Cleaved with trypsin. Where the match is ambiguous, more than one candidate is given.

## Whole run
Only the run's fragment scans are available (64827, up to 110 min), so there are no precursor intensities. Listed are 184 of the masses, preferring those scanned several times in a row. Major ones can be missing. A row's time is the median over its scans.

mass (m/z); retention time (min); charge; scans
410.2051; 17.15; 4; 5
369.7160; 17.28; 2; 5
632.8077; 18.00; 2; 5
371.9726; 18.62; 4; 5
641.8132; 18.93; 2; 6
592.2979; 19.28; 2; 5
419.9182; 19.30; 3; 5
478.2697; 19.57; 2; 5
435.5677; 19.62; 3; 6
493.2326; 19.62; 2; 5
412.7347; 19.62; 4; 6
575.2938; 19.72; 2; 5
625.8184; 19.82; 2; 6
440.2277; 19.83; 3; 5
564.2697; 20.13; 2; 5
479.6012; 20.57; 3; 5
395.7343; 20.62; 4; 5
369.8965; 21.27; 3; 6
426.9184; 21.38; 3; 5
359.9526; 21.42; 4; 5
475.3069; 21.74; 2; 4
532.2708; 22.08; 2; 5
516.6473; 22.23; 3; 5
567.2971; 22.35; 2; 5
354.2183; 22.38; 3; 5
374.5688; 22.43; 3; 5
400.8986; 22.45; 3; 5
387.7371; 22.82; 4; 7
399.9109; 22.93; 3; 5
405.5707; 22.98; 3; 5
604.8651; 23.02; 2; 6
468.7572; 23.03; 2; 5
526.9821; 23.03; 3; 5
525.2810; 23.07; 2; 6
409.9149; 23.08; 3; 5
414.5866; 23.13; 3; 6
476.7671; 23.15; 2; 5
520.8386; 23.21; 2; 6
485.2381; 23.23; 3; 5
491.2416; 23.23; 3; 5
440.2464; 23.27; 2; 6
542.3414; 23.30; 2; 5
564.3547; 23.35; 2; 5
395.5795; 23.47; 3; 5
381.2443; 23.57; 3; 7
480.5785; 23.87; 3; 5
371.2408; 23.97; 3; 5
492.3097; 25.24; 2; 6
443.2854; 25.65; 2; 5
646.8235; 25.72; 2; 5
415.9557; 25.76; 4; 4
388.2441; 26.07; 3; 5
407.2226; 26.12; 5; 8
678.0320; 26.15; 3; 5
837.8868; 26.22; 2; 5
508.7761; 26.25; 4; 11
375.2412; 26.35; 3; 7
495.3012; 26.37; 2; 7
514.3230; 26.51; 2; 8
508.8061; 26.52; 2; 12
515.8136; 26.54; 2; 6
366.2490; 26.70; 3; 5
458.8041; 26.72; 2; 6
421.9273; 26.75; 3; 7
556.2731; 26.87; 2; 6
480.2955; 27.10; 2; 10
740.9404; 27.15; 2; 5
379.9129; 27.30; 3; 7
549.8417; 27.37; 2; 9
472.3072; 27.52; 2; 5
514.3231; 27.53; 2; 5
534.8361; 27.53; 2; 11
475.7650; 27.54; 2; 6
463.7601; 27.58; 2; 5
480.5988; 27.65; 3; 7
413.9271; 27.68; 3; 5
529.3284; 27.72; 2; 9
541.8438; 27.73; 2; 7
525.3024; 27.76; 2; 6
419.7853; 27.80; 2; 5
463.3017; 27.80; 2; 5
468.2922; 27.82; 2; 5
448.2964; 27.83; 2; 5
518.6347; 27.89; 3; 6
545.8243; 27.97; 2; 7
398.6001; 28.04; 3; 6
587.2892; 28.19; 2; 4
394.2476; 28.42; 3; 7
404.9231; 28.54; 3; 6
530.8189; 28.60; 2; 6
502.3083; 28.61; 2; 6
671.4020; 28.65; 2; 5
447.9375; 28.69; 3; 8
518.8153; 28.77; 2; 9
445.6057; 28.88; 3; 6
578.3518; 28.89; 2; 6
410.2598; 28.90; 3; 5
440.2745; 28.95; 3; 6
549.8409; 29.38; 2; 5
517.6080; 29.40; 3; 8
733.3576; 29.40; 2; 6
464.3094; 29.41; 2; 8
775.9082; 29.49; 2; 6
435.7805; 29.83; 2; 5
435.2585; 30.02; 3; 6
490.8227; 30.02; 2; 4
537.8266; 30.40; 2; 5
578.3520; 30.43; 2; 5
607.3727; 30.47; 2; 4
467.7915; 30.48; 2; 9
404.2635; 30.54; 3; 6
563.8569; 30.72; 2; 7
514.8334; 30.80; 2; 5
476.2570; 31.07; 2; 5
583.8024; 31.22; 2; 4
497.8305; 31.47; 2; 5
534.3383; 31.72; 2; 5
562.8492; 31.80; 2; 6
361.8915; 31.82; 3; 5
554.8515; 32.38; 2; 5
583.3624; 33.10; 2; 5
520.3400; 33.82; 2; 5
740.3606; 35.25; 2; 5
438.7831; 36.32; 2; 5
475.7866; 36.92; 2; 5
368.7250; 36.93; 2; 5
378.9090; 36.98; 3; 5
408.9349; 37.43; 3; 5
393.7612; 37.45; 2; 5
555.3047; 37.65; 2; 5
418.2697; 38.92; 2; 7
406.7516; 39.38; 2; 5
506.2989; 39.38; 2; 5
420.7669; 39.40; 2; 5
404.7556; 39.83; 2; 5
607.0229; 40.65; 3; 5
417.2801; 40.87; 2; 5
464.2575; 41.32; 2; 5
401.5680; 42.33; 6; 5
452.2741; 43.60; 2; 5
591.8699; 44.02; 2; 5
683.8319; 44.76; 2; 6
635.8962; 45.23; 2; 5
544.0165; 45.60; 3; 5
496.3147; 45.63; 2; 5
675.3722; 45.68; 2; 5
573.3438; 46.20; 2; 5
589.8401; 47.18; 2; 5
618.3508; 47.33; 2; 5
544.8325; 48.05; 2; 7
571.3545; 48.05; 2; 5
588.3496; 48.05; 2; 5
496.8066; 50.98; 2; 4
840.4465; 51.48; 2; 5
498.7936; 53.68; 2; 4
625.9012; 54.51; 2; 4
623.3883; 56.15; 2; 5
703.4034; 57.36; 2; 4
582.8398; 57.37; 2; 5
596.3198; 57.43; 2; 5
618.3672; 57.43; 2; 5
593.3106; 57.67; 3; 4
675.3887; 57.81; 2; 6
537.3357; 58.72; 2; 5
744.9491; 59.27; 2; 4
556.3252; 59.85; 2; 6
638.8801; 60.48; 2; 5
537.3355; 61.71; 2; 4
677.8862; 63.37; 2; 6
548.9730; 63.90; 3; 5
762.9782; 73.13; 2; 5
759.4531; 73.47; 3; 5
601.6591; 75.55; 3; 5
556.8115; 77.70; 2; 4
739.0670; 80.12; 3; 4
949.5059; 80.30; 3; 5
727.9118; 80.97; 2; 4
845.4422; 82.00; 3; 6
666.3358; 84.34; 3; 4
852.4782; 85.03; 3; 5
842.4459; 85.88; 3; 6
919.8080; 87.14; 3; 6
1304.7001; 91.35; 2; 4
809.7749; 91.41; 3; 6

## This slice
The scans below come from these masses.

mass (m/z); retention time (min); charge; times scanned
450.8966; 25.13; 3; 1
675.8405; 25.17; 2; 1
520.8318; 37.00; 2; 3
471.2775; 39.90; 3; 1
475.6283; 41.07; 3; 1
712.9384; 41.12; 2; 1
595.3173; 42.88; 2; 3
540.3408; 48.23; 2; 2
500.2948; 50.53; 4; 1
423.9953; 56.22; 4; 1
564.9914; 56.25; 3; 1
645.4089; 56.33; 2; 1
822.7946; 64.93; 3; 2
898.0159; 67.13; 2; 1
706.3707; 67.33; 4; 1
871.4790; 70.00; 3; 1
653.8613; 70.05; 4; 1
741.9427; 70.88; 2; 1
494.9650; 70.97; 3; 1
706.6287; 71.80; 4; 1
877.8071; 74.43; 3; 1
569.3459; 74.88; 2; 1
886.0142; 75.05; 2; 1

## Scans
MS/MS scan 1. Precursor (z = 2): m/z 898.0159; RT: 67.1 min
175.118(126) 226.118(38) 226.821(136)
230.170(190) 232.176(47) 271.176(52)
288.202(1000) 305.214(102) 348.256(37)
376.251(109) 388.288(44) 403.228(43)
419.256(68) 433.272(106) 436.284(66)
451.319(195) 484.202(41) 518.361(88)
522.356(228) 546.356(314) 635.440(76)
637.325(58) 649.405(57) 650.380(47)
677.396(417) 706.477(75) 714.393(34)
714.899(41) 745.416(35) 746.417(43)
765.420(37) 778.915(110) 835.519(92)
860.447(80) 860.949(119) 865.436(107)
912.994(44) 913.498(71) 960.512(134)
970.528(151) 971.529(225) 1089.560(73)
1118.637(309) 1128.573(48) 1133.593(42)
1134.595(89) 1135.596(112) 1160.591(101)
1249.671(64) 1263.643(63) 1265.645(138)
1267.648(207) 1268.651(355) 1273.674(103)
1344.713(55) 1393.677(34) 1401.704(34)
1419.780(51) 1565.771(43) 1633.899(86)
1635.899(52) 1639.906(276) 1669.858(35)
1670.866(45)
Best match: [TMTpro]-AGLMPADEAIAK[TMTpro]
Probability: 0.99
Peak assignments: 305.214 is intact tag; 348.256 is a1; 376.251 is b1; 433.272 is b2; 451.319 is y1; 484.202 is PADEA internal; 518.361 is a3; 522.356 is y2; 546.356 is b3; 635.440 is y3; 649.405 is a4; 677.396 is b4; 706.477 is y4; 835.519 is y5; 960.512 is b7; 1089.560 is b8; 1118.637 is y8; 1160.591 is b9; 1249.671 is y9; 1273.674 is b10; 1344.713 is b11; 1419.780 is y11

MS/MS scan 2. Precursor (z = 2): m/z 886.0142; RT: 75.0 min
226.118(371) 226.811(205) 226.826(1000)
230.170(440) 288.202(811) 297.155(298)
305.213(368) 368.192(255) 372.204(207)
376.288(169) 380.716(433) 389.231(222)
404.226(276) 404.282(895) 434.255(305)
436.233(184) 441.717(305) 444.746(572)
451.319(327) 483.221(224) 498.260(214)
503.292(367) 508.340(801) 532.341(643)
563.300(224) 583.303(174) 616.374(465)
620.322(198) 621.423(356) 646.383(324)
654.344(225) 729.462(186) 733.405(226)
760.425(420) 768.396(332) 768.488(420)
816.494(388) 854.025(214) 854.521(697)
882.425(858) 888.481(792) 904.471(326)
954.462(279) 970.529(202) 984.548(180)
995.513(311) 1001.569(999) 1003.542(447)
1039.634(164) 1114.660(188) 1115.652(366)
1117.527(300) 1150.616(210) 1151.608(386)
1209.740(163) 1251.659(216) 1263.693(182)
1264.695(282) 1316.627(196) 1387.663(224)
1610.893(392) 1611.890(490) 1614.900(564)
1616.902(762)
Best match: [TMTpro]-EEGLGNVFIGK[TMTpro]
Probability: 0.99
Peak assignments: 305.213 is intact tag; 434.255 is b1; 451.319 is y1; 508.340 is y2; 563.300 is b2; 620.322 is b3; 621.423 is y3; 733.405 is b4; 768.488 is y4; 904.471 is b6; 1003.542 is b7; 1150.616 is b8; 1263.693 is b9; 1264.695 is b9 iso1
Likely co-fragmented peptide: [TMTpro]-VQNNQISGGQLGGMPQAADQQLNASIIVQTR (4+, m/z 885.97): 404.226 is y3; 503.292 is y4; 532.341 is b2; 616.374 is y5; 646.383 is b3; 729.462 is y6; 760.425 is b4; 816.494 is y7; 888.481 is b5; 1001.569 is b6; 1114.660 is y10

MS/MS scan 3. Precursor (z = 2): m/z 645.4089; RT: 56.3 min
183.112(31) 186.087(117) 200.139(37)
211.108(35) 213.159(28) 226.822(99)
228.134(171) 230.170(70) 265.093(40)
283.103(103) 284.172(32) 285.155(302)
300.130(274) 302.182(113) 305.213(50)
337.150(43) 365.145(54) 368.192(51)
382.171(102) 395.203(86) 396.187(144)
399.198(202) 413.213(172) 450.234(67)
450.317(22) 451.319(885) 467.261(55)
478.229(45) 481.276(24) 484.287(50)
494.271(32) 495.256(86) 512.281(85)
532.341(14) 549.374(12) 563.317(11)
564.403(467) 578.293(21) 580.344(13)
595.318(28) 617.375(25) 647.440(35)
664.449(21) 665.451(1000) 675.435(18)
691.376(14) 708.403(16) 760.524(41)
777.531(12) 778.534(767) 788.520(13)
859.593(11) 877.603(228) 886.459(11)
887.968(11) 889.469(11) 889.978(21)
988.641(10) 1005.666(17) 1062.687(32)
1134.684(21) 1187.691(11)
Best match: INGQVITIK[TMTpro]
Probability: 0.99
Peak assignments: 186.087 is GQ internal; 200.139 is a2; 211.108 is b2-NH3; 213.159 is VI internal; 228.134 is b2; 285.155 is b3; 300.130 is NGQ internal; 305.213 is intact tag; 395.203 is b4-H2O; 396.187 is b4-NH3; 399.198 is NGQV internal; 413.213 is b4; 451.319 is y1; 484.287 is a5; 494.271 is b5-H2O; 495.256 is b5-NH3; 512.281 is b5; 564.403 is y2; 647.440 is y3-H2O; 665.451 is y3; 708.403 is b7-H2O; 760.524 is y4-H2O; 778.534 is y4; 859.593 is y5-H2O; 877.603 is y5; 988.641 is y6-NH3; 1005.666 is y6; 1062.687 is y7

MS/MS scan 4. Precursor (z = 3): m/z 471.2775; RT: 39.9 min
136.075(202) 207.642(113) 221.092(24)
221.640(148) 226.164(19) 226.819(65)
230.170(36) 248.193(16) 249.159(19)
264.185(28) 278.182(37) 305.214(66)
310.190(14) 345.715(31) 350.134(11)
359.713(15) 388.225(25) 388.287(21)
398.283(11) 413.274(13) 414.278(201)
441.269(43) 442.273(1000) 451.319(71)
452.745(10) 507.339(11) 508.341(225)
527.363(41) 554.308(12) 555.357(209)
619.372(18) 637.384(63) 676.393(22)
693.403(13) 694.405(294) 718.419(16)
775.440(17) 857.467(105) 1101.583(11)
Best match: [TMTpro]-HIYGEGK[TMTpro]
Probability: 0.99
Peak assignments: 136.075 is Y immonium; 221.092 is YG internal; 221.640 is b1^2; 226.164 is y1^2; 278.182 is b2^2; 305.214 is intact tag; 310.190 is y3-H2O^2; 350.134 is YGE internal; 359.713 is b3^2; 388.225 is b4^2; 414.278 is a1; 442.273 is b1; 451.319 is y1; 452.745 is b5^2; 508.341 is y2; 527.363 is a2; 555.357 is b2; 619.372 is y3-H2O; 637.384 is y3; 676.393 is y4-H2O; 694.405 is y4; 718.419 is b3; 775.440 is b4; 857.467 is y5

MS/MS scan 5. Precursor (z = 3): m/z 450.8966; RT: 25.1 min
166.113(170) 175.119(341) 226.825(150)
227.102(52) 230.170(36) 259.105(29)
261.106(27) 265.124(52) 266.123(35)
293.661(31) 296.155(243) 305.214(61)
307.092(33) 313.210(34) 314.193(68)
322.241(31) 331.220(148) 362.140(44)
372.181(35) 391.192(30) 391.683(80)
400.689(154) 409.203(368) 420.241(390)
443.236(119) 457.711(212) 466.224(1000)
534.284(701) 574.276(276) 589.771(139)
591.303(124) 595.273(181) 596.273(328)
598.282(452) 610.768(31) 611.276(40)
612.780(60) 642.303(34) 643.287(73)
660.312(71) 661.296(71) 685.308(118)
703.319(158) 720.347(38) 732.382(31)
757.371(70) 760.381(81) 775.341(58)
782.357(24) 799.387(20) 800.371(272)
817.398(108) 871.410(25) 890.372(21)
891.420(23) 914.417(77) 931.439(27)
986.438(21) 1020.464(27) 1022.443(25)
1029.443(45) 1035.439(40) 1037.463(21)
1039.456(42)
Best match: [TMTpro]-DNPEMERR
Probability: 0.99
Peak assignments: 166.113 is y2^2; 175.119 is y1; 227.102 is PE internal; 296.155 is y4^2; 305.214 is intact tag; 313.210 is y2-H2O; 314.193 is y2-NH3; 331.220 is y2; 400.689 is y6-NH3^2; 409.203 is y6^2; 420.241 is b1; 443.236 is y3-NH3; 457.711 is y7-NH3^2; 466.224 is y7^2; 534.284 is b2; 574.276 is y4-NH3; 591.303 is y4; 643.287 is PEMER internal; 703.319 is y5-NH3; 720.347 is y5; 732.382 is a4; 760.381 is b4; 799.387 is y6-H2O; 800.371 is y6-NH3; 817.398 is y6; 891.420 is b5; 914.417 is y7-NH3; 931.439 is y7; 1020.464 is b6

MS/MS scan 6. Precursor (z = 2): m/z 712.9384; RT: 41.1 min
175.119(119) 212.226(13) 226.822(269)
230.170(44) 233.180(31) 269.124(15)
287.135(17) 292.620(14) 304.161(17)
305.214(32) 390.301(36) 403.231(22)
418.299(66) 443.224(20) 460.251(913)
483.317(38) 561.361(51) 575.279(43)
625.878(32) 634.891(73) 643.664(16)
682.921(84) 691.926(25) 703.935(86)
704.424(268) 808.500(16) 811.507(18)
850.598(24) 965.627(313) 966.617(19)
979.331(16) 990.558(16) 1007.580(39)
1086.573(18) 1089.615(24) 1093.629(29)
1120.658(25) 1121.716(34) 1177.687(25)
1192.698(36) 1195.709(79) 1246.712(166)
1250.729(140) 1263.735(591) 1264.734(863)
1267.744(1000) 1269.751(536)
Best match: [TMTpro]-IK[TMTpro]DGVER
Probability: 0.99
Peak assignments: 175.119 is y1; 287.135 is y2-NH3; 304.161 is y2; 305.214 is intact tag; 390.301 is a1; 403.231 is y3; 418.299 is b1; 443.224 is y4-NH3; 460.251 is y4; 561.361 is b5^2; 575.279 is y5; 625.878 is b6^2; 703.935 is precursor-H2O^2; 704.424 is precursor-NH3^2; 850.598 is b2; 965.627 is b3; 990.558 is y6-NH3; 1007.580 is y6; 1121.716 is b5

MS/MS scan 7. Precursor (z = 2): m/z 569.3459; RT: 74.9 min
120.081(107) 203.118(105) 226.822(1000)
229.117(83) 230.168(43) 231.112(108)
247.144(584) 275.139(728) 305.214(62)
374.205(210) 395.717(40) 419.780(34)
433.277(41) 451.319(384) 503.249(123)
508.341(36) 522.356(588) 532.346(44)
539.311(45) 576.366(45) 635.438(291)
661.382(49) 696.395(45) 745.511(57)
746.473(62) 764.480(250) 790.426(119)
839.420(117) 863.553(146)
Best match: none found

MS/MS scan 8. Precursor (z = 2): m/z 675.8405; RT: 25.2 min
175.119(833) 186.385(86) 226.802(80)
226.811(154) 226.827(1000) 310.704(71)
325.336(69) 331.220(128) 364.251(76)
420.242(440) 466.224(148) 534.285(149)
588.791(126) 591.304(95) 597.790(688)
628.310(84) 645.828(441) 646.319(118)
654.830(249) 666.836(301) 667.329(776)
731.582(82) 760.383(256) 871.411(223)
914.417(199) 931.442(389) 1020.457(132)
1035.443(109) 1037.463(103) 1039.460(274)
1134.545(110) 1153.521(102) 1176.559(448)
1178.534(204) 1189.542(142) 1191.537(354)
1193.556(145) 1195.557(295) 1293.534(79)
Same neutral mass as scan 5, at another charge and at about the same time. The peaks in common include scan 5's b2, b4, b6, y1, y2, y4, y7 and y7^2.
Best match: [TMTpro]-DNPEMERR
Probability: 0.95
Peak assignments: 175.119 is y1; 331.220 is y2; 420.242 is b1; 466.224 is y7^2; 534.285 is b2; 588.791 is b7^2; 591.304 is y4; 666.836 is precursor-H2O^2; 667.329 is precursor-NH3^2; 760.383 is b4; 914.417 is y7-NH3; 931.442 is y7; 1020.457 is b6; 1176.559 is b7

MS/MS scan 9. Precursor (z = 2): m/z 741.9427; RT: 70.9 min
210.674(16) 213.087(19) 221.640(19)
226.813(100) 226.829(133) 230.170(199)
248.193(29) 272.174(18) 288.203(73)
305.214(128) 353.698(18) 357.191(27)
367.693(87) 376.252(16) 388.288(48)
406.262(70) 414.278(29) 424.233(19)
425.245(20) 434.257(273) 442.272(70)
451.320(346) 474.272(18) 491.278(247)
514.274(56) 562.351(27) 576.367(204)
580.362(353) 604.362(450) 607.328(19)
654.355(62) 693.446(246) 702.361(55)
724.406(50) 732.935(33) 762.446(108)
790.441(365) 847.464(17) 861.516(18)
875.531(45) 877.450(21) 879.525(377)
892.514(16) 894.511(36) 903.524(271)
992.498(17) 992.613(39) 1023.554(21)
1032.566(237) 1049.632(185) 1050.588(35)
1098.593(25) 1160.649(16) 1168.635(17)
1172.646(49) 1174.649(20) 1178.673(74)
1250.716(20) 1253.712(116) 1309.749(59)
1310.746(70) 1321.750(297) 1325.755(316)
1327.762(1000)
Best match: [TMTpro]-EGIWIEK[TMTpro]
Probability: 0.99
Peak assignments: 305.214 is intact tag; 357.191 is GIW internal; 406.262 is a1; 434.257 is b1; 451.320 is y1; 491.278 is b2; 562.351 is y2-H2O; 576.367 is a3; 580.362 is y2; 604.362 is b3; 693.446 is y3; 732.935 is precursor-H2O^2; 762.446 is a4; 790.441 is b4; 861.516 is y4-H2O; 875.531 is a5; 879.525 is y4; 903.524 is b5; 992.613 is y5; 1032.566 is b6; 1049.632 is y6

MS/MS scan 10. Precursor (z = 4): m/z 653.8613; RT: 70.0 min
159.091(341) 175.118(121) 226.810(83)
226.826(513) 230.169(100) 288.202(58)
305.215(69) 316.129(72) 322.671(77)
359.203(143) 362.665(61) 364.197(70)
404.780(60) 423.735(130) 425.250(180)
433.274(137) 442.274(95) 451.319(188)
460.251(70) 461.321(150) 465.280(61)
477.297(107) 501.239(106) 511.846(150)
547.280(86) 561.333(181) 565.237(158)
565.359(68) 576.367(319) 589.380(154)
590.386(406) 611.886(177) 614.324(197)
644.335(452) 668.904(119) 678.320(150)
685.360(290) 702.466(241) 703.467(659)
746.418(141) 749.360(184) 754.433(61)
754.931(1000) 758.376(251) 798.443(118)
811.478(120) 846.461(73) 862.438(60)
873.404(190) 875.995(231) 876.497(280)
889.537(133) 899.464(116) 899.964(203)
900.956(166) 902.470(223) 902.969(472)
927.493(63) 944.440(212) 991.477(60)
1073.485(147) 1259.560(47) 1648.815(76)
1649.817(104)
Best match: [TMTpro]-K[TMTpro]ALTEANGDIELAIENM[Oxidation]R
Probability: 0.99
Peak assignments: 175.118 is y1; 305.215 is intact tag; 404.780 is b2^2; 461.321 is b3^2; 501.239 is y4-CH4SO; 511.846 is b4^2; 565.237 is y4; 576.367 is b5^2; 611.886 is b6^2; 614.324 is y5-CH4SO; 668.904 is b7^2; 678.320 is y5; 685.360 is y6-CH4SO; 746.418 is b9-NH3^2; 749.360 is y6; 754.931 is b9^2; 798.443 is y7-CH4SO; 811.478 is b10^2; 862.438 is y7; 875.995 is b11^2; 876.497 is b11^2 iso1; 927.493 is y8-CH4SO; 991.477 is y8
Likely co-fragmented peptide: [TMTpro]-TALLWEADNPSTPSR (3+, m/z 654.68): 359.203 is y3; 460.251 is y4; 477.297 is b2; 547.280 is y5; 590.386 is b3; 644.335 is y6; 703.467 is b4; 758.376 is y7; 873.404 is y8; 944.440 is y9; 1073.485 is y10; 1259.560 is y11

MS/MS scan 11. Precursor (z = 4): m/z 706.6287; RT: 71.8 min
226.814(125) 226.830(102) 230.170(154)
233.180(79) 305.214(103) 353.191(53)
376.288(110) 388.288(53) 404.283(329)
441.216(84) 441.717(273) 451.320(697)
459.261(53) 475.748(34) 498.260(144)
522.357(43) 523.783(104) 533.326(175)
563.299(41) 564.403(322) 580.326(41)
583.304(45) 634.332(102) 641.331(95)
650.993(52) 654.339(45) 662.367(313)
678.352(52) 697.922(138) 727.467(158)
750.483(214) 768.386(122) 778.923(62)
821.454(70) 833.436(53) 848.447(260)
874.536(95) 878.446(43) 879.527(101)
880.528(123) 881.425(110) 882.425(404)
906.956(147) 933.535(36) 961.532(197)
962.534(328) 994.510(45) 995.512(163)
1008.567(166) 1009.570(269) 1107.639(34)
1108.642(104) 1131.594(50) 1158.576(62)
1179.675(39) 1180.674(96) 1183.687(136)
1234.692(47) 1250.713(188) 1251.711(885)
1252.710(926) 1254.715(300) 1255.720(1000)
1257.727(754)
Best match: [TMTpro]-EEAAQQVAHSLTGEGHFYIK[TMTpro]
Probability: 0.90
Peak assignments: 305.214 is intact tag; 451.320 is y1; 563.299 is b2; 564.403 is y2; 634.332 is b3; 678.352 is b10^2; 727.467 is y3; 833.436 is b5; 874.536 is y4; 878.446 is b14^2; 906.956 is b15^2; 1131.594 is b8

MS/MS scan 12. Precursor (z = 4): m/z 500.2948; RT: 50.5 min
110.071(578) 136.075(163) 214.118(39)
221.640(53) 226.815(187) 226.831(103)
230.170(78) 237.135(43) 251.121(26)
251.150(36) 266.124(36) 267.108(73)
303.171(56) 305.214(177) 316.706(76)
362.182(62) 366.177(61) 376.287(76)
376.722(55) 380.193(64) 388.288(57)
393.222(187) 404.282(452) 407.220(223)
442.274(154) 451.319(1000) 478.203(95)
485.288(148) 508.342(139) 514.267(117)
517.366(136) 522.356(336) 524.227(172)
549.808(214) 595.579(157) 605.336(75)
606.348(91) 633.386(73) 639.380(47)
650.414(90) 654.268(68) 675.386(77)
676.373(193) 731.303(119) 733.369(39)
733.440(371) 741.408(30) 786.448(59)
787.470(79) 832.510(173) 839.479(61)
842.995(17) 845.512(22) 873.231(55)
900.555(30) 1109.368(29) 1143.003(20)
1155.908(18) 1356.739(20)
Best match: [TMTpro]-VITDVHEIHQAK[TMTpro]
Probability: 0.99
Peak assignments: 110.071 is H immonium; 237.135 is VH internal; 251.150 is IH internal; 266.124 is HQ internal; 267.108 is HE internal; 305.214 is intact tag; 362.182 is HEI-H2O internal; 366.177 is VHE internal; 376.287 is a1; 380.193 is HEI internal; 404.282 is b1; 442.274 is y5-NH3^2; 451.319 is y1; 485.288 is b6^2; 517.366 is b2; 522.356 is y2; 549.808 is b7^2; 606.348 is b8^2; 633.386 is y3-NH3; 650.414 is y3; 733.440 is b4; 741.408 is y10^2; 787.470 is y4; 832.510 is b5; 900.555 is y5

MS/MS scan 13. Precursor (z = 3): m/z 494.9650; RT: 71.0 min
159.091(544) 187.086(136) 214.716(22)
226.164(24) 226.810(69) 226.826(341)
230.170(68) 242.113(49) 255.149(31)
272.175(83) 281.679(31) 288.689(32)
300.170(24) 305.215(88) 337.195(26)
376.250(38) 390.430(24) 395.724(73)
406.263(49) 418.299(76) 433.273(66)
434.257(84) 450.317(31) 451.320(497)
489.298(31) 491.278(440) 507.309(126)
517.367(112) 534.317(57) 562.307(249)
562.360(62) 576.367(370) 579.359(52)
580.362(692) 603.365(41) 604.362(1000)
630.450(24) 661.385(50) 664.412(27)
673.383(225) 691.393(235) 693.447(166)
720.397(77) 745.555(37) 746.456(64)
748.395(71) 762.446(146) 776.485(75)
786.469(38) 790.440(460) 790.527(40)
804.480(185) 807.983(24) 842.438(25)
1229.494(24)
Same neutral mass as scan 9, in a different charge state and at about the same time. Shared peaks include that scan's b1, b2, b3, b4, y1, y2 and y3.
Best match: [TMTpro]-EGIWIEK[TMTpro]
Probability: 0.95
Peak assignments: 159.091 is W immonium; 226.164 is y1^2; 272.175 is IW-CO internal; 281.679 is y2-H2O^2; 300.170 is IW internal; 305.215 is intact tag; 406.263 is a1; 434.257 is b1; 451.320 is y1; 491.278 is b2; 576.367 is a3; 580.362 is y2; 604.362 is b3; 693.447 is y3; 762.446 is a4; 790.440 is b4

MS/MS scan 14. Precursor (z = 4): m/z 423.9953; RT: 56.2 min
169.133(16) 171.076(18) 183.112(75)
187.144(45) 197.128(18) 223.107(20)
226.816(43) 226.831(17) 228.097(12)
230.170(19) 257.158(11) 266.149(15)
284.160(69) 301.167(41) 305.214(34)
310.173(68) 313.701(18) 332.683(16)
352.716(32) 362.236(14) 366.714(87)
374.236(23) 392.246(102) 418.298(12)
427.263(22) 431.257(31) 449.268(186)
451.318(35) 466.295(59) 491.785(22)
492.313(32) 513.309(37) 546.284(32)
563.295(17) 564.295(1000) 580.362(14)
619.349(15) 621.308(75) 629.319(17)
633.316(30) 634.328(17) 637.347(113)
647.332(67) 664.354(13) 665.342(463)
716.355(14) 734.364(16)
Best match: [TMTpro]-AHILNEMEK[TMTpro]
Probability: 0.90
Peak assignments: 257.158 is b2^2; 305.214 is intact tag; 313.701 is b3^2; 427.263 is b5^2; 451.318 is y1; 491.785 is b6^2; 513.309 is b2; 580.362 is y2

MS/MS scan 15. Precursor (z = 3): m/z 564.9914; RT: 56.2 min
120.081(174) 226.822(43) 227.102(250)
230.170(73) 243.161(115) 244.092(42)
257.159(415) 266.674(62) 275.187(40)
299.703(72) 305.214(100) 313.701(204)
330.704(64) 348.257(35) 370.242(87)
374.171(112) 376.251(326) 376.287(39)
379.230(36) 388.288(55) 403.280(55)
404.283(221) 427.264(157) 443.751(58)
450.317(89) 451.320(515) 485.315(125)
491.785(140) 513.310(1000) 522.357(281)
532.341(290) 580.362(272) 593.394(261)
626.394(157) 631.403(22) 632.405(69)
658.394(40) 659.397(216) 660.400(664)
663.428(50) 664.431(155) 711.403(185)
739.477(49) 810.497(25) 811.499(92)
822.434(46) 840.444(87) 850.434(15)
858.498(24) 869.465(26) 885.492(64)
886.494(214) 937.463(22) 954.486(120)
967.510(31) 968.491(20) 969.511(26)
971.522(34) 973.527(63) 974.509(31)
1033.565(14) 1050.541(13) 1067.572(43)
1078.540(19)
Same neutral mass as scan 14, in a different charge state and at about the same time. The peaks in common include that scan's b2, b2^2, b3^2, b5^2, b6^2, y1 and y2.
Best match: [TMTpro]-AHILNEMEK[TMTpro]
Probability: 0.99
Peak assignments: 244.092 is NE internal; 257.159 is b2^2; 305.214 is intact tag; 313.701 is b3^2; 348.257 is a1; 370.242 is b4^2; 376.251 is b1; 427.264 is b5^2; 451.320 is y1; 485.315 is a2; 491.785 is b6^2; 513.310 is b2; 580.362 is y2; 626.394 is b3; 711.403 is y3; 739.477 is b4; 822.434 is y4-H2O; 840.444 is y4; 937.463 is y5-NH3; 954.486 is y5; 1050.541 is y6-NH3; 1067.572 is y6

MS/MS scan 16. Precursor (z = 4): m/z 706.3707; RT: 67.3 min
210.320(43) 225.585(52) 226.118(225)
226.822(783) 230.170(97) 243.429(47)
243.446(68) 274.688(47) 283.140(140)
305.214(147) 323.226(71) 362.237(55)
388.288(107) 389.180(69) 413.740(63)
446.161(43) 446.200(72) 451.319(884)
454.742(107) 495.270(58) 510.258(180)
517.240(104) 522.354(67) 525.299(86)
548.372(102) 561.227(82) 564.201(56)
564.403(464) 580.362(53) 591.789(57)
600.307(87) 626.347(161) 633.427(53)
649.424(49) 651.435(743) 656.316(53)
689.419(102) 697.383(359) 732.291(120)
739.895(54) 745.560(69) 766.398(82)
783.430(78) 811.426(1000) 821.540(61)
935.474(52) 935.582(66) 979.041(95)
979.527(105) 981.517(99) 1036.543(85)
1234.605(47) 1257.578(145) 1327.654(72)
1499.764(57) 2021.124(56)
Best match: [TMTpro]-GYTANPQYQPANYDNGLSLK[TMTpro]
Probability: 0.99
Peak assignments: 226.118 is PQ internal; 283.140 is ANP internal; 305.214 is intact tag; 362.237 is b1; 389.180 is PQY internal; 446.200 is PANY internal; 451.319 is y1; 517.240 is PQYQ internal; 525.299 is b2; 561.227 is PANYD internal; 564.403 is y2; 626.347 is b3; 633.427 is y3-H2O; 651.435 is y3; 697.383 is b4; 739.895 is y11-NH3^2; 783.430 is a5; 811.426 is b5; 821.540 is y5; 935.582 is y6; 1036.543 is b7; 1327.654 is b9

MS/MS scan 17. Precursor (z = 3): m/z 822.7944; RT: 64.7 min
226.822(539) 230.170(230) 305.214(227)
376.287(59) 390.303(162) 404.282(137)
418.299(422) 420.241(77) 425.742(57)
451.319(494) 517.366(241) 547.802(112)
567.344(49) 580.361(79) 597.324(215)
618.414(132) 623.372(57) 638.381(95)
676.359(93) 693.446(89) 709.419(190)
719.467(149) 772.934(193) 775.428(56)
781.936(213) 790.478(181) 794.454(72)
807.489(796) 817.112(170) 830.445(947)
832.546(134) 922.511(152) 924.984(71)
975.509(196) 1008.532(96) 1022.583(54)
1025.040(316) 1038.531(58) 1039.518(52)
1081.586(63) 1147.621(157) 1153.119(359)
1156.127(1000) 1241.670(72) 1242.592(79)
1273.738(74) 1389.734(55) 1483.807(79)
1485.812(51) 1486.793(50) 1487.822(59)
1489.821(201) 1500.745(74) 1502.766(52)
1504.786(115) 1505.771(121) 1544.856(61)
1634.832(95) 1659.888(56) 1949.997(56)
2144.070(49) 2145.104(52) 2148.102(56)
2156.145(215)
Best match: [TMTpro]-IVTTLGPATDRDN[Deamidated]NLEK[TMTpro]
Probability: 0.99
Peak assignments: 305.214 is intact tag; 390.303 is a1; 418.299 is b1; 451.319 is y1; 517.366 is b2; 580.361 is y2; 597.324 is y7^2; 618.414 is b3; 693.446 is y3; 719.467 is b4; 772.934 is b12^2; 807.489 is y4; 817.112 is precursor-NH3^3; 830.445 is b13^2; 832.546 is b5; 922.511 is y5; 924.984 is y14^2; 975.509 is y15^2; 1008.532 is b16^2; 1025.040 is y16^2; 1273.738 is b10; 1544.856 is b12; 1634.832 is y12; 1659.888 is b13; 1949.997 is y15

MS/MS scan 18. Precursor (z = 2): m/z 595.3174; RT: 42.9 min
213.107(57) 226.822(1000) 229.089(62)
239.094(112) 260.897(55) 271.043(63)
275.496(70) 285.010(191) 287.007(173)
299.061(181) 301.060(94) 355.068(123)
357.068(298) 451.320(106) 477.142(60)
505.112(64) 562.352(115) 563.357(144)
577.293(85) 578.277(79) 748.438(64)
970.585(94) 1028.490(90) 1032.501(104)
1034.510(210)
Best match: not identified

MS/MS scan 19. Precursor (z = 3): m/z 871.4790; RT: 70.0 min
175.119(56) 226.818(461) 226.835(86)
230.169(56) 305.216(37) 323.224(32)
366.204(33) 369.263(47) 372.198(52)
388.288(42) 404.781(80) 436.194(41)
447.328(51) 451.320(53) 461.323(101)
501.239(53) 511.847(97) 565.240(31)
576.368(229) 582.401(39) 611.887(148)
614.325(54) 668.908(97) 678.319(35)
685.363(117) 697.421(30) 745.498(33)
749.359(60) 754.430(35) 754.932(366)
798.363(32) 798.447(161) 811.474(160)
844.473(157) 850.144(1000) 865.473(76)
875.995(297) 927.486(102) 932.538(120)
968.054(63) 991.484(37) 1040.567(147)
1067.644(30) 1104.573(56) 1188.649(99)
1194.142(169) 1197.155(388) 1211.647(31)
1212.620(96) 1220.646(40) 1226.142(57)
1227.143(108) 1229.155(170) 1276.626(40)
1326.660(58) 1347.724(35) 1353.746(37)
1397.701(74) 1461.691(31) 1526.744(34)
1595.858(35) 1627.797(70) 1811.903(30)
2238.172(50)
Same neutral mass as scan 10, in a different charge state and at about the same time. Shared peaks include scan 10's b9^2, b10^2, b11^2, y1, y4, y5, y6 and y8.
Best match: [TMTpro]-K[TMTpro]ALTEANGDIELAIENM[Oxidation]R
Probability: 0.99
Peak assignments: 175.119 is y1; 305.216 is intact tag; 369.263 is b1^2; 372.198 is y3-CH4SO; 404.781 is b2^2; 436.194 is y3; 461.323 is b3^2; 501.239 is y4-CH4SO; 511.847 is b4^2; 565.240 is y4; 576.368 is b5^2; 611.887 is b6^2; 614.325 is y5-CH4SO; 668.908 is b7^2; 678.319 is y5; 685.363 is y6-CH4SO; 697.421 is b8^2; 749.359 is y6; 754.932 is b9^2; 798.447 is y7-CH4SO; 811.474 is b10^2; 850.144 is precursor-CH4SO^3; 865.473 is precursor-H2O^3; 875.995 is b11^2; 927.486 is y8-CH4SO; 932.538 is b12^2; 968.054 is b13^2; 991.484 is y8; 1104.573 is y9; 1212.620 is y11-CH4SO; 1276.626 is y11; 1326.660 is y12-CH4SO; 1397.701 is y13-CH4SO; 1461.691 is y13; 1526.744 is y14-CH4SO; 1627.797 is y15-CH4SO; 1811.903 is y17-CH4SO

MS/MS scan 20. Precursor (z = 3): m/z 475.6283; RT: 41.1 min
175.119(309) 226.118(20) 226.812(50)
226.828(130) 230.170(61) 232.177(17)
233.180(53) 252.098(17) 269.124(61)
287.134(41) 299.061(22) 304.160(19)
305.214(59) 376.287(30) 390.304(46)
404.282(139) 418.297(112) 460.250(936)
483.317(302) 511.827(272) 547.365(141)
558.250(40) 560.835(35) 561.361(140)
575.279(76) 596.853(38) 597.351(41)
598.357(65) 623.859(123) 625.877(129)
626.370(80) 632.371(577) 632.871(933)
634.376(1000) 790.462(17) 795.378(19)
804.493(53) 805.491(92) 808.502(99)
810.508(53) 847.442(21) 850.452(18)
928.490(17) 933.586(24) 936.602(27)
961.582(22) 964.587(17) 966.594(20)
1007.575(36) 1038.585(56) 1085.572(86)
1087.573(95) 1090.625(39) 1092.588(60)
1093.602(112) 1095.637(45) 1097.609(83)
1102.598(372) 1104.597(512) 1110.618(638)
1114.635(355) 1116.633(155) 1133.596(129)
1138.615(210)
The same neutral mass as scan 6, in a different charge state and at about the same time. Recurring here: scan 6's b1, b5^2, b6^2, y1, y2, y4, y5 and y6.
Best match: [TMTpro]-IK[TMTpro]DGVER
Probability: 0.99
Peak assignments: 175.119 is y1; 287.134 is y2-NH3; 304.160 is y2; 305.214 is intact tag; 390.304 is a1; 418.297 is b1; 460.250 is y4; 483.317 is b3^2; 511.827 is b4^2; 558.250 is y5-NH3; 561.361 is b5^2; 575.279 is y5; 625.877 is b6^2; 1007.575 is y6

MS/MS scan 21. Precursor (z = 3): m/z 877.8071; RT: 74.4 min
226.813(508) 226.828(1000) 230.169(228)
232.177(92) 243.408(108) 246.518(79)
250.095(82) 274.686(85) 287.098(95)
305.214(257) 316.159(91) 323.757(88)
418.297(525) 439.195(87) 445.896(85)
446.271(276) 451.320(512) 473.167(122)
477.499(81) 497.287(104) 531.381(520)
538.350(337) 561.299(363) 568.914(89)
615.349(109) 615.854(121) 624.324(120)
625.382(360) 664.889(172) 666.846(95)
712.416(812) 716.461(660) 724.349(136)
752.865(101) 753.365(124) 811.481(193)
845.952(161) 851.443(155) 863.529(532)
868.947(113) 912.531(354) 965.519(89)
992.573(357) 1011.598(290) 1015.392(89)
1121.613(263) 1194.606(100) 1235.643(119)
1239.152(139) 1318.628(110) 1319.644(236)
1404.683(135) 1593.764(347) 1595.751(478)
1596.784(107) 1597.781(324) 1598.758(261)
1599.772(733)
Best match: [TMTpro]-IIGQFEENNDGVVTVSSSK[TMTpro]
Probability: 0.99
Peak assignments: 287.098 is NDG internal; 305.214 is intact tag; 418.297 is b1; 451.320 is y1; 531.381 is b2; 538.350 is y2; 625.382 is y3; 712.416 is y4; 716.461 is b4; 811.481 is y5; 863.529 is b5; 912.531 is y6; 992.573 is b6; 1011.598 is y7; 1121.613 is b7

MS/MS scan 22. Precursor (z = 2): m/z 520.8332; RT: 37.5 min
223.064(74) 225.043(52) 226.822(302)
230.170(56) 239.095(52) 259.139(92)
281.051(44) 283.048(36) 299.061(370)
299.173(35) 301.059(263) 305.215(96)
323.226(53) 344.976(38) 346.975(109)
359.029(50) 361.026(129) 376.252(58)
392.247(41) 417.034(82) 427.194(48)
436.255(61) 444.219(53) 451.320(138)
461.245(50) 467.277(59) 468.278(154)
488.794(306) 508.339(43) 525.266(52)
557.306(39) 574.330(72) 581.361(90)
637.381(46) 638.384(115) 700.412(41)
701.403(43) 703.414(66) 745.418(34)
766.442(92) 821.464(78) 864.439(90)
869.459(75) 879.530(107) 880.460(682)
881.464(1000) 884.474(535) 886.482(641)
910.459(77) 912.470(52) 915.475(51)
Best match: no peptide assigned

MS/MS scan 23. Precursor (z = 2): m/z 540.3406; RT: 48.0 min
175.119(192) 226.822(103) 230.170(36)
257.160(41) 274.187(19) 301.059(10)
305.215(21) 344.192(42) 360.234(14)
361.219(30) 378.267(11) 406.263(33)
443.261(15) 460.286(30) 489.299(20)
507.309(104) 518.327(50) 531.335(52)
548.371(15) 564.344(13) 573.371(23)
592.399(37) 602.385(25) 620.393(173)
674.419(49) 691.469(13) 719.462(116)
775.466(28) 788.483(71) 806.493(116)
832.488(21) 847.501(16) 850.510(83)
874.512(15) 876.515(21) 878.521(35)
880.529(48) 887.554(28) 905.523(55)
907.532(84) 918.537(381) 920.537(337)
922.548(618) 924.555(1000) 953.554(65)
Best match: [TMTpro]-TTIVSVR
Probability: 0.99
Peak assignments: 175.119 is y1; 257.160 is y2-NH3; 274.187 is y2; 305.215 is intact tag; 344.192 is y3-NH3; 361.219 is y3; 378.267 is a1; 406.263 is b1; 443.261 is y4-NH3; 460.286 is y4; 489.299 is b2-H2O; 507.309 is b2; 531.335 is precursor-H2O^2; 573.371 is y5; 592.399 is a3; 602.385 is b3-H2O; 620.393 is b3; 674.419 is y6; 691.469 is a4; 719.462 is b4; 788.483 is b5-H2O; 806.493 is b5; 887.554 is b6-H2O

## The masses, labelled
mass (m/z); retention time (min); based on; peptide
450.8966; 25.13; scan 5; [TMTpro]-DNPEMERR
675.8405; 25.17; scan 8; [TMTpro]-DNPEMERR
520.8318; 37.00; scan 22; unlabelled
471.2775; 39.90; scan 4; [TMTpro]-HIYGEGK[TMTpro]
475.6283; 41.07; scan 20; [TMTpro]-IK[TMTpro]DGVER
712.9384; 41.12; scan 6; [TMTpro]-IK[TMTpro]DGVER
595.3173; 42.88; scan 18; unlabelled
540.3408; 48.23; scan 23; [TMTpro]-TTIVSVR
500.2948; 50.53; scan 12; [TMTpro]-VITDVHEIHQAK[TMTpro]
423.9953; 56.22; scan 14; [TMTpro]-AHILNEMEK[TMTpro]
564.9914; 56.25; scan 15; [TMTpro]-AHILNEMEK[TMTpro]
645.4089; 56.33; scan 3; INGQVITIK[TMTpro]
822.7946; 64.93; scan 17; [TMTpro]-IVTTLGPATDRDN[Deamidated]NLEK[TMTpro]
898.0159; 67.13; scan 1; [TMTpro]-AGLMPADEAIAK[TMTpro]
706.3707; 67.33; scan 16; [TMTpro]-GYTANPQYQPANYDNGLSLK[TMTpro]
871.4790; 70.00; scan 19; [TMTpro]-K[TMTpro]ALTEANGDIELAIENM[Oxidation]R
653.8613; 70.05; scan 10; [TMTpro]-K[TMTpro]ALTEANGDIELAIENM[Oxidation]R
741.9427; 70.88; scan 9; [TMTpro]-EGIWIEK[TMTpro]
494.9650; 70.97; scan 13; [TMTpro]-EGIWIEK[TMTpro]
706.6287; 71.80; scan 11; [TMTpro]-EEAAQQVAHSLTGEGHFYIK[TMTpro]
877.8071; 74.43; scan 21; [TMTpro]-IIGQFEENNDGVVTVSSSK[TMTpro]
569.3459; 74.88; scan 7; unlabelled
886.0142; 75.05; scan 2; [TMTpro]-EEGLGNVFIGK[TMTpro]